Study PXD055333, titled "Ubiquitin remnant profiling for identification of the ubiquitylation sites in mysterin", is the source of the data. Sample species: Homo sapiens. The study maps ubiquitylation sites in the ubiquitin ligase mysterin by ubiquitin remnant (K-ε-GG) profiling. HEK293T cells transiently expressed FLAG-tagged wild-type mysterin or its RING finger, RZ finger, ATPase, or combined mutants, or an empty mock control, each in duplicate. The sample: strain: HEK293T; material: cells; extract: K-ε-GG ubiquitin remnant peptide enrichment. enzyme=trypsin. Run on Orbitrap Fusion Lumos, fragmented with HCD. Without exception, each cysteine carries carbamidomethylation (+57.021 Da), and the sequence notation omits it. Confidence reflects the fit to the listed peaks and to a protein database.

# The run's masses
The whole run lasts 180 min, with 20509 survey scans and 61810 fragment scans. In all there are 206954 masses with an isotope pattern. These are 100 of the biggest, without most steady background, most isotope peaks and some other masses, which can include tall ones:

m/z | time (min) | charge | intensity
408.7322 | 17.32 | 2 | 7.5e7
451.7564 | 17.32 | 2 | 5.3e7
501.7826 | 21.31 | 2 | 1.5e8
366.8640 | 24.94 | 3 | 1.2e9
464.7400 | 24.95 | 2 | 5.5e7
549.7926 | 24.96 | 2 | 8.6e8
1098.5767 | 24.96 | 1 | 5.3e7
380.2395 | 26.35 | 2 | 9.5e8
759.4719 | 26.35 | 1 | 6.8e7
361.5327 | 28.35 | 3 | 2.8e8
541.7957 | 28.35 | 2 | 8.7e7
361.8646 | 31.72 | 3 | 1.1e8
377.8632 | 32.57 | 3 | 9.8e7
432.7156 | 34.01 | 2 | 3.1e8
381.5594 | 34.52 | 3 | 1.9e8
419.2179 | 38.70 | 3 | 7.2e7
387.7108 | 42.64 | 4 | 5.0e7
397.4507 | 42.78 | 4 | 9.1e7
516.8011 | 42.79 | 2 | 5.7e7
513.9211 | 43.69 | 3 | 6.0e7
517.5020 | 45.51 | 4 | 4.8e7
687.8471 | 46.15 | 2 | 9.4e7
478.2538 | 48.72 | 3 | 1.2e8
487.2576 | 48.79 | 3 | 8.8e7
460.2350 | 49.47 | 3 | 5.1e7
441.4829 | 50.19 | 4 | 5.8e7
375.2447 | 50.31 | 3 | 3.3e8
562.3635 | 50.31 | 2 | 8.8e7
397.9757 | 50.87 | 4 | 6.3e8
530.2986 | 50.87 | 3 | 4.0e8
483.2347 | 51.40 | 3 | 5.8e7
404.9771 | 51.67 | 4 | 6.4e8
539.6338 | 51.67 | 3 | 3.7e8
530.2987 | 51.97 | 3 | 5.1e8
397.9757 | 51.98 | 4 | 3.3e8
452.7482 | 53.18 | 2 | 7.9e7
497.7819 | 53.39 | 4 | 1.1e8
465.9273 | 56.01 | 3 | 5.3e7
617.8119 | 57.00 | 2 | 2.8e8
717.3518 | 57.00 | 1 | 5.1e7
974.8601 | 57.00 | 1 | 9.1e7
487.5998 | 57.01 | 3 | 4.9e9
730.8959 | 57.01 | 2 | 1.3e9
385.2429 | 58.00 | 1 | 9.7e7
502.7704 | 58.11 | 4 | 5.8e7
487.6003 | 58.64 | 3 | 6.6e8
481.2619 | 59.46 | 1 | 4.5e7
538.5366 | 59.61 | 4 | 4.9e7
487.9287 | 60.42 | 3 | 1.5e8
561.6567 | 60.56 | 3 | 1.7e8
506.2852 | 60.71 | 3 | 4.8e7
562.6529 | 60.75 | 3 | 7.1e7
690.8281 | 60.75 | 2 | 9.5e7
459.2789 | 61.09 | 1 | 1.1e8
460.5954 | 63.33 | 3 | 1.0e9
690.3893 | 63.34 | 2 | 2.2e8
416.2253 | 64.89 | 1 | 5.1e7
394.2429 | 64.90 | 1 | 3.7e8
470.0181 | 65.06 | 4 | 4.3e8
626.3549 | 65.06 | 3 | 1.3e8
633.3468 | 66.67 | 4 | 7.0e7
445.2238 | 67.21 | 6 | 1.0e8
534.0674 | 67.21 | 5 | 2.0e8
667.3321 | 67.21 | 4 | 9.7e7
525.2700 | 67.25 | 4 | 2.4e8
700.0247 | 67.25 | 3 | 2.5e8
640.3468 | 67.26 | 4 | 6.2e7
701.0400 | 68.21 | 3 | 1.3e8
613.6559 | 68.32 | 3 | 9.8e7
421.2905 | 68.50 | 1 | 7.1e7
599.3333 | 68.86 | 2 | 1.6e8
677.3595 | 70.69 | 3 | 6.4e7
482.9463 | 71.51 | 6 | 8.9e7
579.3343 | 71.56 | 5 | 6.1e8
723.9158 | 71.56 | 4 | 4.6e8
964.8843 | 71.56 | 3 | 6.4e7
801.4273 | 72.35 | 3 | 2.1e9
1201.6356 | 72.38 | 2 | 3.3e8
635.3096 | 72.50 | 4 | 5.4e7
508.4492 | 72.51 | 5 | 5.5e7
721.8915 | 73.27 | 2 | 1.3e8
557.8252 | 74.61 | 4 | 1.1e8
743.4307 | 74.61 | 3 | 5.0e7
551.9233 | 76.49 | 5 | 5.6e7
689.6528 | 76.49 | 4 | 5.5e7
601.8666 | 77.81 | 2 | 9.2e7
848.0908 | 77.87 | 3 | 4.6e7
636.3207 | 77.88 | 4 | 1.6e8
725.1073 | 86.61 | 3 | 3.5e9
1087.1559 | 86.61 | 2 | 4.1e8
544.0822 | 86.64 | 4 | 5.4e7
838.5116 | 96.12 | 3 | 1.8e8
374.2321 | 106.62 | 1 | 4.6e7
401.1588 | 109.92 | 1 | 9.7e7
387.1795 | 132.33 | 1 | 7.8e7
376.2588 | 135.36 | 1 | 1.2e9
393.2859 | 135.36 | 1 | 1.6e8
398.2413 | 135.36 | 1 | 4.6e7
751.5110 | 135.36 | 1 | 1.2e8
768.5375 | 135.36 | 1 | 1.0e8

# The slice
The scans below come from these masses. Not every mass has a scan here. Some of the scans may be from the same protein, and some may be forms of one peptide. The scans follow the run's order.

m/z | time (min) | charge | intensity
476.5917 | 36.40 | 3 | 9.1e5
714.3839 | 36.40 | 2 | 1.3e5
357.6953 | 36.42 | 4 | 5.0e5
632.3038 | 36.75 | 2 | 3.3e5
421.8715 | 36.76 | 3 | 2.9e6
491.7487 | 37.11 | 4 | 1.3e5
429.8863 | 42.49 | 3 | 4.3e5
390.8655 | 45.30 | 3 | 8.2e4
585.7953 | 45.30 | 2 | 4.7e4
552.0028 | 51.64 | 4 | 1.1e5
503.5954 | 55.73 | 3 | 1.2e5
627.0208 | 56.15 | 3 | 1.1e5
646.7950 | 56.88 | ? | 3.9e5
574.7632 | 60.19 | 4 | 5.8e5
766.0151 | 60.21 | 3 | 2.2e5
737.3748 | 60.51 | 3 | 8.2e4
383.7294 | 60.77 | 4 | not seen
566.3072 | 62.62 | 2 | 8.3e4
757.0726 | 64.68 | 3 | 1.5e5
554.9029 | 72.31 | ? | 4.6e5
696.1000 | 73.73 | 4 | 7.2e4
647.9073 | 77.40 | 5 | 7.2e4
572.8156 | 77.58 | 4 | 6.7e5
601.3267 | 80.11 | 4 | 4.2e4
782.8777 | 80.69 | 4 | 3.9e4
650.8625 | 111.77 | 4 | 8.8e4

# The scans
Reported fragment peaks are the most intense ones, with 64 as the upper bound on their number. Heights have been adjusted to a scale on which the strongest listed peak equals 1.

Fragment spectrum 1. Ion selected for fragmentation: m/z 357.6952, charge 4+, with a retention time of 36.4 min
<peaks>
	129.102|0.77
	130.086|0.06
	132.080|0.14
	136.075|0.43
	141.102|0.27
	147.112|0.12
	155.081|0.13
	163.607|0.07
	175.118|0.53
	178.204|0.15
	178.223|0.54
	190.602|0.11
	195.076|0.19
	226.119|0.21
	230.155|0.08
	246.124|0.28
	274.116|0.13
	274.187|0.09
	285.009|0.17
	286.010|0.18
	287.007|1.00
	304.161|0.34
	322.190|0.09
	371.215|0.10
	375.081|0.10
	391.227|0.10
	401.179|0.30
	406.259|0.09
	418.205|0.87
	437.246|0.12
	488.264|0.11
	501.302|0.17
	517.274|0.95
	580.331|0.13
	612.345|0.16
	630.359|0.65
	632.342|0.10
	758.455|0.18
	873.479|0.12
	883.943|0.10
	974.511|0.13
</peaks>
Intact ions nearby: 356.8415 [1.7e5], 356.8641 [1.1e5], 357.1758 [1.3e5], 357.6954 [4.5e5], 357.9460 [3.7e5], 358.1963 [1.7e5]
Fragment matches: 175.118 (y1), 304.161 (y2), 418.205 (y3), 517.274 (y4), 630.359 (y5), 758.455 (y6), 873.479 (y7), 437.246 (y7^2), 401.179 (y3-NH3), 612.345 (y5-H2O), 371.215 (y6-NH3^2), 195.076 (b2-NH3)
Hits:
1) NPK[+114.0429]TDKLVNER [98%]

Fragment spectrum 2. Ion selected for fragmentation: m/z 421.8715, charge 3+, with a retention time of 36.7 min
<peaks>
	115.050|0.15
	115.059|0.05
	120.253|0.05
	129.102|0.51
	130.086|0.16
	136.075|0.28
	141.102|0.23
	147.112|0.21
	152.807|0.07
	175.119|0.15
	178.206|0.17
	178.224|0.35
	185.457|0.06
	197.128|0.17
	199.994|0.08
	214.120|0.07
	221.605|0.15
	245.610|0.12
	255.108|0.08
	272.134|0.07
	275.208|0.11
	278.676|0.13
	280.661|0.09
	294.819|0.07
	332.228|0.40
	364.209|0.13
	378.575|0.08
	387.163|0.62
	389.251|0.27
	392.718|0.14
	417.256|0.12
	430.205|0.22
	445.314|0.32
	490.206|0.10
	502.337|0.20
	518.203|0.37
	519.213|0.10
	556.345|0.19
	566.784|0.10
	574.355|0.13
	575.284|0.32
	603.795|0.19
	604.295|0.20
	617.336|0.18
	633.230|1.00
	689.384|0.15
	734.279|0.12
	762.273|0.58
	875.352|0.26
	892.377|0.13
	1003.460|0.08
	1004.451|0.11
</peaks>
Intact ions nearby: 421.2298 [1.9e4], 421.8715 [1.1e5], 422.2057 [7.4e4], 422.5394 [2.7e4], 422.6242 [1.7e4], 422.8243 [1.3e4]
Fragment matches: 147.112 (y1), 389.251 (y2), 502.337 (y3), 272.134 (b2), 387.163 (b3), 518.203 (b4), 633.230 (b5), 762.273 (b6), 875.352 (b7), 129.102 (y1-H2O), 130.086 (y1-NH3), 255.108 (b2-NH3), 490.206 (a4), 734.279 (a6)
Hits:
1) DRDMDELK[+114.0429]K [99%]

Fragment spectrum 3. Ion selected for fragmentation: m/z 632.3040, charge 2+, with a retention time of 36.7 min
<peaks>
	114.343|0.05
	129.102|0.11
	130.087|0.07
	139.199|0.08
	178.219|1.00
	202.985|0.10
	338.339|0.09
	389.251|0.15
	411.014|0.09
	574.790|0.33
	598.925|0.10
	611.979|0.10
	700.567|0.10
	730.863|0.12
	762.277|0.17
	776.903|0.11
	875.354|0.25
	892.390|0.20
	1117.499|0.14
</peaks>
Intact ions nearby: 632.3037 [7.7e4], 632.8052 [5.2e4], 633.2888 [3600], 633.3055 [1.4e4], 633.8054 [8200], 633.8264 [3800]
The same neutral mass as scan 2, at another charge and at about the same time. Shared peaks include that scan's b6, b7 and y2.
Fragment matches: 389.251 (y2), 574.790 (y8^2), 762.277 (b6), 875.354 (b7), 1117.499 (b8), 129.102 (y1-H2O), 130.087 (y1-NH3)
Hits:
1) DRDMDELK[+114.0429]K [98%]

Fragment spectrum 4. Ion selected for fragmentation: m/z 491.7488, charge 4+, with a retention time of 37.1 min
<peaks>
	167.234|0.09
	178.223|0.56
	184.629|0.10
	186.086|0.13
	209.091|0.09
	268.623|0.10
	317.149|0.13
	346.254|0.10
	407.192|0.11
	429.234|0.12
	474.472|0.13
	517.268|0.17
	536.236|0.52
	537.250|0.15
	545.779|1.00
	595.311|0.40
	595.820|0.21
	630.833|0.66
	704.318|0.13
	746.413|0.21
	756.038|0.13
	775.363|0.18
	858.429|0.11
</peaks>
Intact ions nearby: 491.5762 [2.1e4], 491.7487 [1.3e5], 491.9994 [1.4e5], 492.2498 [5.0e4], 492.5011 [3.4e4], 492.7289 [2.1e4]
Fragment matches: 746.413 (y6), 545.779 (y9^2), 595.311 (y10^2), 630.833 (y11^2), 407.192 (b3), 536.236 (b4), 268.623 (b4^2), 317.149 (b5^2), 704.318 (b6), 775.363 (b7), 429.234 (y7-NH3^2), 537.250 (b10-NH3^2), 186.086 (int QG)
Hits:
1) DKYEPAAVSEQGDKK[+114.0429]GK [45%]
2) DKYEPAAVSEQGDK[+114.0429]KGK [45%]
The site of the modification is ambiguous.

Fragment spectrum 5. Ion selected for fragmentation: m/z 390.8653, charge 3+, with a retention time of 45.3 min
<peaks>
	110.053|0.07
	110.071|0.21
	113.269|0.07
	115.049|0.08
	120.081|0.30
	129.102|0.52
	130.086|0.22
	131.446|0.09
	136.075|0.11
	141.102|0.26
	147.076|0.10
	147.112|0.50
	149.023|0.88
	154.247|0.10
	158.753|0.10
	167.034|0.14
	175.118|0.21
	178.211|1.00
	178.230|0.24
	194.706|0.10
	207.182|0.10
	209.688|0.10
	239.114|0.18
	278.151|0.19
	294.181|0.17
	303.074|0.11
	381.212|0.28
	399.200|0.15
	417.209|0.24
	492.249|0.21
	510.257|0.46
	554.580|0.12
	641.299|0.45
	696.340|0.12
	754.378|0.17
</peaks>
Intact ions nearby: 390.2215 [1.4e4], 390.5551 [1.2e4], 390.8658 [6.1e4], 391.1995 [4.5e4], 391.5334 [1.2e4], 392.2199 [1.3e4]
Fragment matches: 147.112 (y1), 294.181 (y2), 381.212 (y3), 510.257 (y4), 641.299 (y5), 754.378 (y6), 417.209 (b3), 129.102 (y1-H2O), 130.086 (y1-NH3), 492.249 (y4-H2O), 399.200 (b3-H2O), 147.076 (a2), 120.081 (F immonium)
Hits:
1) SSK[+114.0429]IMESFK [99%]

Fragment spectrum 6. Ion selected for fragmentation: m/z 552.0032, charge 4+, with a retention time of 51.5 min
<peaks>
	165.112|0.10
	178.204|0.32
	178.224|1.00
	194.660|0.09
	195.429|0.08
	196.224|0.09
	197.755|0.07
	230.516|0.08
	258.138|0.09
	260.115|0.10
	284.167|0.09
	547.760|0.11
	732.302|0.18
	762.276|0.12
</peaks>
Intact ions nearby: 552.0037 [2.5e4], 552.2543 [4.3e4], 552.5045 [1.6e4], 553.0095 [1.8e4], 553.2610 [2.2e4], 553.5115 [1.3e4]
Fragment matches: 284.167 (y2), 732.302 (y6), 762.276 (b6)
Hits:
1) DRDMDELK[+114.0429]KEVSMDDHK [30%]
2) DRDMDELKK[+114.0429]EVSMDDHK [30%]
The site of the modification is ambiguous.

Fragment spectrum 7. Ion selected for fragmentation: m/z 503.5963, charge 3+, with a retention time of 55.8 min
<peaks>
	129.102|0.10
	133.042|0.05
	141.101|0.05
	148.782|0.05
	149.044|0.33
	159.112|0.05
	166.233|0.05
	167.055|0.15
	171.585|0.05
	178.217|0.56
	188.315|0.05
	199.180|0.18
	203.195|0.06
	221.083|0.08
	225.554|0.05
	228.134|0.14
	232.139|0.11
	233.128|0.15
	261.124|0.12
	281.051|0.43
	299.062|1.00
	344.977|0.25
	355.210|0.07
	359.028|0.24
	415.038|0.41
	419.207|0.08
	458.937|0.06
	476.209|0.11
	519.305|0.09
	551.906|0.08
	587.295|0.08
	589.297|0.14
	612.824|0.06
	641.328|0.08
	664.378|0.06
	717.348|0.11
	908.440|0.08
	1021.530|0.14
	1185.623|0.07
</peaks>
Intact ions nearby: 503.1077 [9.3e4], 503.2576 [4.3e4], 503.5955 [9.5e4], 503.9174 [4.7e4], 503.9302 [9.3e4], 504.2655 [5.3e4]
Fragment matches: 664.378 (y4), 908.440 (y6), 1021.530 (y7), 641.328 (y9^2), 228.134 (b2), 129.102 (y1-H2O)
Hits:
1) VQPYLDEFQK[+114.0429]K [85%]

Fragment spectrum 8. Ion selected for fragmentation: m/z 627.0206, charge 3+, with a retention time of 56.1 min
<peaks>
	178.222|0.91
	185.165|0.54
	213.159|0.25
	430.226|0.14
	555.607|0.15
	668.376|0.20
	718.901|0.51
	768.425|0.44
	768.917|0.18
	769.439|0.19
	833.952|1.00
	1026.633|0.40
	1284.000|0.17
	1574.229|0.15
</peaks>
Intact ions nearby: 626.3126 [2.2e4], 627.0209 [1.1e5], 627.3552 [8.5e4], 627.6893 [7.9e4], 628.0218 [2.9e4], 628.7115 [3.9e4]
Fragment matches: 1026.633 (y9), 668.376 (y12^2), 718.901 (y13^2), 768.425 (y14^2), 833.952 (y15^2), 213.159 (b2), 185.165 (a2)
Hits:
1) VIMVTGDHPITAK[+114.0429]AIAK [65%]
2) VIMVTGDHPITAKAIAK[+114.0429] [20%]
The site of the modification is ambiguous.

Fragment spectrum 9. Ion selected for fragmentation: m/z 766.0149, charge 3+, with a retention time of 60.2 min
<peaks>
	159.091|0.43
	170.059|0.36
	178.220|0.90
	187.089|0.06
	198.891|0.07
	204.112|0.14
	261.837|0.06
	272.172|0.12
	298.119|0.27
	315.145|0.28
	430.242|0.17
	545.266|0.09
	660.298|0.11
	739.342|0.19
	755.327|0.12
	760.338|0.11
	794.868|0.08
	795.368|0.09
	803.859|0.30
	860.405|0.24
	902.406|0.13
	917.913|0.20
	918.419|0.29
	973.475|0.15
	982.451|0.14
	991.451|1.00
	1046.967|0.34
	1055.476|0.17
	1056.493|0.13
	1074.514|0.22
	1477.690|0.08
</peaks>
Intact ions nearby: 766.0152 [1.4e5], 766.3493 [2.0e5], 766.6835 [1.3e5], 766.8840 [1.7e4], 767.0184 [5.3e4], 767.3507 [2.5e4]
Fragment matches: 272.172 (y2), 430.242 (y4), 545.266 (y5), 660.298 (y6), 973.475 (y8), 1074.514 (y9), 1477.690 (y12), 739.342 (y12^2), 803.859 (y13^2), 860.405 (y14^2), 917.913 (y15^2), 991.451 (y16^2), 1055.476 (y17^2), 315.145 (b2), 1056.493 (y9-H2O), 794.868 (y13-H2O^2), 982.451 (y16-H2O^2), 1046.967 (y17-NH3^2), 298.119 (b2-NH3), 760.338 (prec-NH3^3), 159.091 (W immonium), 795.368 (y13-H2O^2 isotope), 918.419 (y15^2 isotope)
Hits:
1) WQFDIECDKTAK[+114.0429]DDSAPR [98%]

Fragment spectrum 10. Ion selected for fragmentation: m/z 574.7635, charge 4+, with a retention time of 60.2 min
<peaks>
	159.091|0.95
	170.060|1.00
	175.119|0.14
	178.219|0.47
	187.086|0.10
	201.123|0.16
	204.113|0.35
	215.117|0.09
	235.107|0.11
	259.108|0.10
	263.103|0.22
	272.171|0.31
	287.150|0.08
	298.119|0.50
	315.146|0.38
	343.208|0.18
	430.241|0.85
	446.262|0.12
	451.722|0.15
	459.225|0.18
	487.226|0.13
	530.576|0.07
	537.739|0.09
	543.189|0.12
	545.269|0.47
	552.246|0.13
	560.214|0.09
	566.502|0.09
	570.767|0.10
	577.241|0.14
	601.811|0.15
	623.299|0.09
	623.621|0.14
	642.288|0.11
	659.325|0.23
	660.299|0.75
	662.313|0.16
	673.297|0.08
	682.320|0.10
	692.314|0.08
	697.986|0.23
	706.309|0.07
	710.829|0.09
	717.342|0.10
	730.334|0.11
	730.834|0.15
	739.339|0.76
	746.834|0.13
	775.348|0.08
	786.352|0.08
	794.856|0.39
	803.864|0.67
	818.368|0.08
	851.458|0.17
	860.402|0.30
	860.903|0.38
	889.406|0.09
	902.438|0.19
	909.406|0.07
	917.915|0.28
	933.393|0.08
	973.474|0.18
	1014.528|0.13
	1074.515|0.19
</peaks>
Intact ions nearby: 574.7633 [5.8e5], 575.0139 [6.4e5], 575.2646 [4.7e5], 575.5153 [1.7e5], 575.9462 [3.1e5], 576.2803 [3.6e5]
Same neutral mass as scan 9, in a different charge state and at about the same time. The peaks in common include that scan's y5, y6, y8, y9, y12^2, y13^2, y14^2 and y15^2.
Fragment matches: 175.119 (y1), 272.171 (y2), 343.208 (y3), 430.241 (y4), 545.269 (y5), 660.299 (y6), 902.438 (y7), 451.722 (y7^2), 973.474 (y8), 1074.515 (y9), 601.811 (y10^2), 659.325 (y11^2), 739.339 (y12^2), 803.864 (y13^2), 860.402 (y14^2), 917.915 (y15^2), 315.146 (b2), 577.241 (b4), 642.288 (y6-H2O), 730.334 (y12-H2O^2), 730.834 (y12-NH3^2), 794.856 (y13-H2O^2), 909.406 (y15-NH3^2), 298.119 (b2-NH3), 560.214 (b4-NH3), 673.297 (b5-NH3), 287.150 (a2), 235.107 (int FD-CO), 263.103 (int FD), 159.091 (W immonium), 860.903 (y14^2 isotope)
Hits:
1) WQFDIECDKTAK[+114.0429]DDSAPR [99%]

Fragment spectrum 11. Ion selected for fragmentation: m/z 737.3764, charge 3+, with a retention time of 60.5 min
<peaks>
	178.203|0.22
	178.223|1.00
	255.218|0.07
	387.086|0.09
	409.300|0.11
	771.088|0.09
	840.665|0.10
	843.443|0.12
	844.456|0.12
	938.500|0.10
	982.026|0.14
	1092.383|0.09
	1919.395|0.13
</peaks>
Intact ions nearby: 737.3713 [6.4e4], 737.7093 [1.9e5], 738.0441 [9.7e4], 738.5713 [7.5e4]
Fragment matches: 843.443 (y7), 938.500 (y15^2), 982.026 (y16^2)
Hits:
1) CSSILLHGK[+114.0429]EQPLDEELK [60%]

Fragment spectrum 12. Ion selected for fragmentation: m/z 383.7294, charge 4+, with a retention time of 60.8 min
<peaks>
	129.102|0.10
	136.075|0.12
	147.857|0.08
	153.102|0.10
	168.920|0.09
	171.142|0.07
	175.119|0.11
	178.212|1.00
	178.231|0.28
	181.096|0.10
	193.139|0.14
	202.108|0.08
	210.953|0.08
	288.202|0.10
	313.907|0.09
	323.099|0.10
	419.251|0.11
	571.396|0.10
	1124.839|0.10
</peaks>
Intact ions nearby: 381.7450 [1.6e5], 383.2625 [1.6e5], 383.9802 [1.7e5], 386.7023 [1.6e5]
Fragment matches: 175.119 (y1), 288.202 (y2), 571.396 (y5), 419.251 (y7^2)
Hits:
1) LK[+114.0429]LEPHEGLLLR [90%]

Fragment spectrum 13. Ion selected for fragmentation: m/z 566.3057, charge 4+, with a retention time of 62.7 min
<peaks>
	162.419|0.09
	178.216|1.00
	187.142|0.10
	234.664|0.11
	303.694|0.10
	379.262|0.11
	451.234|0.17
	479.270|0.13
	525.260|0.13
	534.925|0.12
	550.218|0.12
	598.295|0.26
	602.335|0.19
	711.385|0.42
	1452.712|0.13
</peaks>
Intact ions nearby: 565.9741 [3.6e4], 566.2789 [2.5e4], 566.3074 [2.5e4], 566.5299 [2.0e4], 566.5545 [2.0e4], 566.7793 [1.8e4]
Fragment matches: 451.234 (b4), 598.295 (b5), 711.385 (b6)
Hits:
1) LAEHFLAK[+114.0429]TRSTKDQQFK [30%]
2) LAEHFLAKTRSTK[+114.0429]DQQFK [25%]
The site of the modification is ambiguous.

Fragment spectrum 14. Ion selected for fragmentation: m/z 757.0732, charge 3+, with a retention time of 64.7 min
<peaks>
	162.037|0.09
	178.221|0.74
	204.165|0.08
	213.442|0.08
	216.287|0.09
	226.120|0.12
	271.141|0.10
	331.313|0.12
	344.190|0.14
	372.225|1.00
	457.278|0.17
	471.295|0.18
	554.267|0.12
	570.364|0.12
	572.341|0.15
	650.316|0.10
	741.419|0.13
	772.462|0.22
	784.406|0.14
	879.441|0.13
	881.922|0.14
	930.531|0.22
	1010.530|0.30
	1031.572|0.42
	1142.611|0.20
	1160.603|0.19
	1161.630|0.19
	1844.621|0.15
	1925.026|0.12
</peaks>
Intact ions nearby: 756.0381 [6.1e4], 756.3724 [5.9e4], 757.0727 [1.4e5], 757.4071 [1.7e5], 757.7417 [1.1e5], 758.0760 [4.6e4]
Fragment matches: 372.225 (y3), 471.295 (y4), 572.341 (y5), 772.462 (y7), 930.531 (y9), 1031.572 (y10), 1160.603 (y11), 344.190 (b2), 457.278 (b3), 570.364 (b4), 741.419 (b6), 1010.530 (b9), 1142.611 (y11-H2O), 784.406 (y16-H2O^2), 226.120 (int PQ)
Hits:
1) TK[+114.0429]LLNGPGDVETGTSITVPQK [99%]

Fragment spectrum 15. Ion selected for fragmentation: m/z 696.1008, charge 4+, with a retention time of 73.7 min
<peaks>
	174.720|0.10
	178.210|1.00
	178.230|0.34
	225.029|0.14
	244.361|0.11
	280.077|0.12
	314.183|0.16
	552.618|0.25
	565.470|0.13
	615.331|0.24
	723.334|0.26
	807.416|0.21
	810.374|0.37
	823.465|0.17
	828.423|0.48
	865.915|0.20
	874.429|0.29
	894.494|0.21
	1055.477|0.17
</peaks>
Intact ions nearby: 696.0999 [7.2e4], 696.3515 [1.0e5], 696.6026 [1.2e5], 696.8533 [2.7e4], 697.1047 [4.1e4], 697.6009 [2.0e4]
Fragment matches: 723.334 (y6), 810.374 (y7), 1055.477 (y10), 615.331 (b5), 807.416 (b13^2)
Hits:
1) KNCLVK[+114.0429]NLEAVETLGSTSTICSDK [55%]

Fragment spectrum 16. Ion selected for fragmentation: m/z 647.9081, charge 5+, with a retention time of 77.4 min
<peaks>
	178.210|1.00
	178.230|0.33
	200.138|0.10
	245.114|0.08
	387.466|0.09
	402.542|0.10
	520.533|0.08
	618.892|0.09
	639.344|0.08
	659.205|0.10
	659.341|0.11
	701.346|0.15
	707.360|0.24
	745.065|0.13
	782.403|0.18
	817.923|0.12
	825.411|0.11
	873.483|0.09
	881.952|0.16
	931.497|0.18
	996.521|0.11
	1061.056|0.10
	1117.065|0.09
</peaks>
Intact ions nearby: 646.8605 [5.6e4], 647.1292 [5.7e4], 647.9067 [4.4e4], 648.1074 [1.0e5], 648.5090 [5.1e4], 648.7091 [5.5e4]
Fragment matches: 782.403 (y11^2), 817.923 (y12^2), 881.952 (y13^2), 931.497 (y14^2), 707.360 (y16^3), 1117.065 (y17^2), 745.065 (y17^3)
Hits:
1) MSPDEGQEELEEVQAELKK[+114.0429]KDEEFQR [20%]
2) MSPDEGQEELEEVQAELK[+114.0429]KKDEEFQR [20%]
3) MSPDEGQEELEEVQAELKKK[+114.0429]DEEFQR [15%]
The site of the modification is ambiguous.

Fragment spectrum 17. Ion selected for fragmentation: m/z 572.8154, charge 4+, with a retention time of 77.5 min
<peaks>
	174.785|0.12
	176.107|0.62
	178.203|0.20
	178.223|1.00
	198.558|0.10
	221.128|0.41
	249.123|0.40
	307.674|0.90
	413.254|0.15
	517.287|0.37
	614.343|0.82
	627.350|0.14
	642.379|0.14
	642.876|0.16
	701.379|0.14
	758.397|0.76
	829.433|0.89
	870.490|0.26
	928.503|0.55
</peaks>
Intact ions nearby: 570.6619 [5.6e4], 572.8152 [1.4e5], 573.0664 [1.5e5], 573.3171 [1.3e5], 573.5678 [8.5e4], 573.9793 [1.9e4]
Fragment matches: 517.287 (y4), 614.343 (y5), 307.674 (y5^2), 701.379 (y6), 758.397 (y7), 829.433 (y8), 928.503 (y9), 249.123 (b2), 221.128 (a2), 413.254 (int K[+114.0429]VA)
Hits:
1) FTGLSKEELLK[+114.0429]VAGSPGWVR [45%]
2) FTGLSK[+114.0429]EELLKVAGSPGWVR [40%]
The site of the modification is ambiguous.

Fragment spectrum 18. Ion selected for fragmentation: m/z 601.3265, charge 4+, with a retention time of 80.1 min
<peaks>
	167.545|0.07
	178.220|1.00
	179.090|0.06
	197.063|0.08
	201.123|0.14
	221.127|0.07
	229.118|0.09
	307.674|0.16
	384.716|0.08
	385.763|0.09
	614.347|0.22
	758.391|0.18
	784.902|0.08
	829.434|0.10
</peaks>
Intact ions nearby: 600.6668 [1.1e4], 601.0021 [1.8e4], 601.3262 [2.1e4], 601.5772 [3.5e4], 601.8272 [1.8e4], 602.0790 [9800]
Fragment matches: 614.347 (y5), 307.674 (y5^2), 758.391 (y7), 829.434 (y8), 221.127 (a2)
Hits:
1) FTGLSK[+114.0429]EELLK[+114.0429]VAGSPGWVR [30%]

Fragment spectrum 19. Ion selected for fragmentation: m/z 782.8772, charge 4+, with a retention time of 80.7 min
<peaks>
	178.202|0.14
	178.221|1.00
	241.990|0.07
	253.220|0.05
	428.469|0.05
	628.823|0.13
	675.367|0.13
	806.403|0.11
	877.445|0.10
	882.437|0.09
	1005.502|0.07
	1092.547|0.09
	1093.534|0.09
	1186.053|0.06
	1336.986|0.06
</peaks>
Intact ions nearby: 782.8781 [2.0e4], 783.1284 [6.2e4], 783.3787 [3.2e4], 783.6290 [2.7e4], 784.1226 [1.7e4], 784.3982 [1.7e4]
Fragment matches: 675.367 (y7), 806.403 (y8), 877.445 (y9), 1005.502 (y11)
Hits:
1) EVELNELEPEK[+114.0429]QPMNAASGAAMSLAGAEK [60%]

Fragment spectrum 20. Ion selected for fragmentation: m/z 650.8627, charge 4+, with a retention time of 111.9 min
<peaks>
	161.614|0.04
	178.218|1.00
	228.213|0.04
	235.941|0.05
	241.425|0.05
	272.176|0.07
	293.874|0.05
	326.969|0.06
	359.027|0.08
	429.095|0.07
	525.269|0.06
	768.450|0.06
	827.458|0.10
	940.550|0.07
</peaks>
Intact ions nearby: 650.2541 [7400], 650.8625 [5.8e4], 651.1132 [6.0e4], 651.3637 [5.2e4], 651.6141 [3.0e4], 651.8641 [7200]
Fragment matches: 272.176 (y2), 827.458 (y8), 940.550 (y9)
Hits:
1) FLFPEGIKAMVEAVQLIADGKAPR [60%]

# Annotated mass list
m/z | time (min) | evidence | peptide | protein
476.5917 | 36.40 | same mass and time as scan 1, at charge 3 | NPK[+114.0429]TDKLVNER | ATP1A1
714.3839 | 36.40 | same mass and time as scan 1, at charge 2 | NPK[+114.0429]TDKLVNER | ATP1A1
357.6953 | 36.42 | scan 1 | NPK[+114.0429]TDKLVNER | ATP1A1
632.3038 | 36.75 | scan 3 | DRDMDELK[+114.0429]K | ATP1A1
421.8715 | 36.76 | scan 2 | DRDMDELK[+114.0429]K | ATP1A1
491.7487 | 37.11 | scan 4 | DKYEPAAVSEQGDKK[+114.0429]GK (site uncertain) | ATP1A1
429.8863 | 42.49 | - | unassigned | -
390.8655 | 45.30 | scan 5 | SSK[+114.0429]IMESFK | ATP1A1 (or a close relative)
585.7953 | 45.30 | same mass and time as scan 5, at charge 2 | SSK[+114.0429]IMESFK | ATP1A1 (or a close relative)
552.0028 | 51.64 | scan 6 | DRDMDELK[+114.0429]KEVSMDDHK (only a guess) | ATP1A1, if the peptide is right
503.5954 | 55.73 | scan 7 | VQPYLDEFQK[+114.0429]K | APOA1 of Bos taurus, a contaminant
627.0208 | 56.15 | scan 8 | VIMVTGDHPITAK[+114.0429]AIAK (site uncertain) | ATP1A1 (or a close relative)
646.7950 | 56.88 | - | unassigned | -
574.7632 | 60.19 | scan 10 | WQFDIECDKTAK[+114.0429]DDSAPR | MAD2L1
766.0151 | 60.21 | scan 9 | WQFDIECDKTAK[+114.0429]DDSAPR | MAD2L1
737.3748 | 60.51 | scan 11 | CSSILLHGK[+114.0429]EQPLDEELK (uncertain) | ATP1A1, if the peptide is right
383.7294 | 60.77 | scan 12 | LK[+114.0429]LEPHEGLLLR | SLC3A2
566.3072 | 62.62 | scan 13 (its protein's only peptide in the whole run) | LAEHFLAK[+114.0429]TRSTKDQQFK (only a guess) | SRGAP2C, if the peptide is right (rests on one peptide)
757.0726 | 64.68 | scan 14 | TK[+114.0429]LLNGPGDVETGTSITVPQK | TMEM165
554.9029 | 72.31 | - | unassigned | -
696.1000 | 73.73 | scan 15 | KNCLVK[+114.0429]NLEAVETLGSTSTICSDK (uncertain) | ATP1A1 (or a close relative), if the peptide is right
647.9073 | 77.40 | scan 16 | MSPDEGQEELEEVQAELKK[+114.0429]KDEEFQR (only a guess) | TMEM165, if the peptide is right
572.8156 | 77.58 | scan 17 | FTGLSKEELLK[+114.0429]VAGSPGWVR (site uncertain) | SLC3A2
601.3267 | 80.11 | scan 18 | FTGLSK[+114.0429]EELLK[+114.0429]VAGSPGWVR (only a guess) | SLC3A2, if the peptide is right
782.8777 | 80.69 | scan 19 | EVELNELEPEK[+114.0429]QPMNAASGAAMSLAGAEK (uncertain) | SLC3A2, if the peptide is right
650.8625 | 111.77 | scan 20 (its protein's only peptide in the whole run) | FLFPEGIKAMVEAVQLIADGKAPR (uncertain) | ALDH1L2, if the peptide is right (rests on one peptide)

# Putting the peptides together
- Scans 1, 2, 3, 4, 5 and 8: 5 peptides of Sodium/potassium-transporting ATPase subunit alpha-1 (ATP1A1, P05023). These scans cover residues 8-24, 29-37, 154-162, 613-629 and 838-848 of its 1023 residues. 2 of the peptides could also come from a close relative. Scans 6, 11 and 15 may belong here too.
- Scans 12 and 17: 2 peptides of Amino acid transporter heavy chain SLC3A2 (SLC3A2, P08195). These scans cover residues 161-180 and 614-625 of its 630 residues. Scans 18 and 19 may belong here too.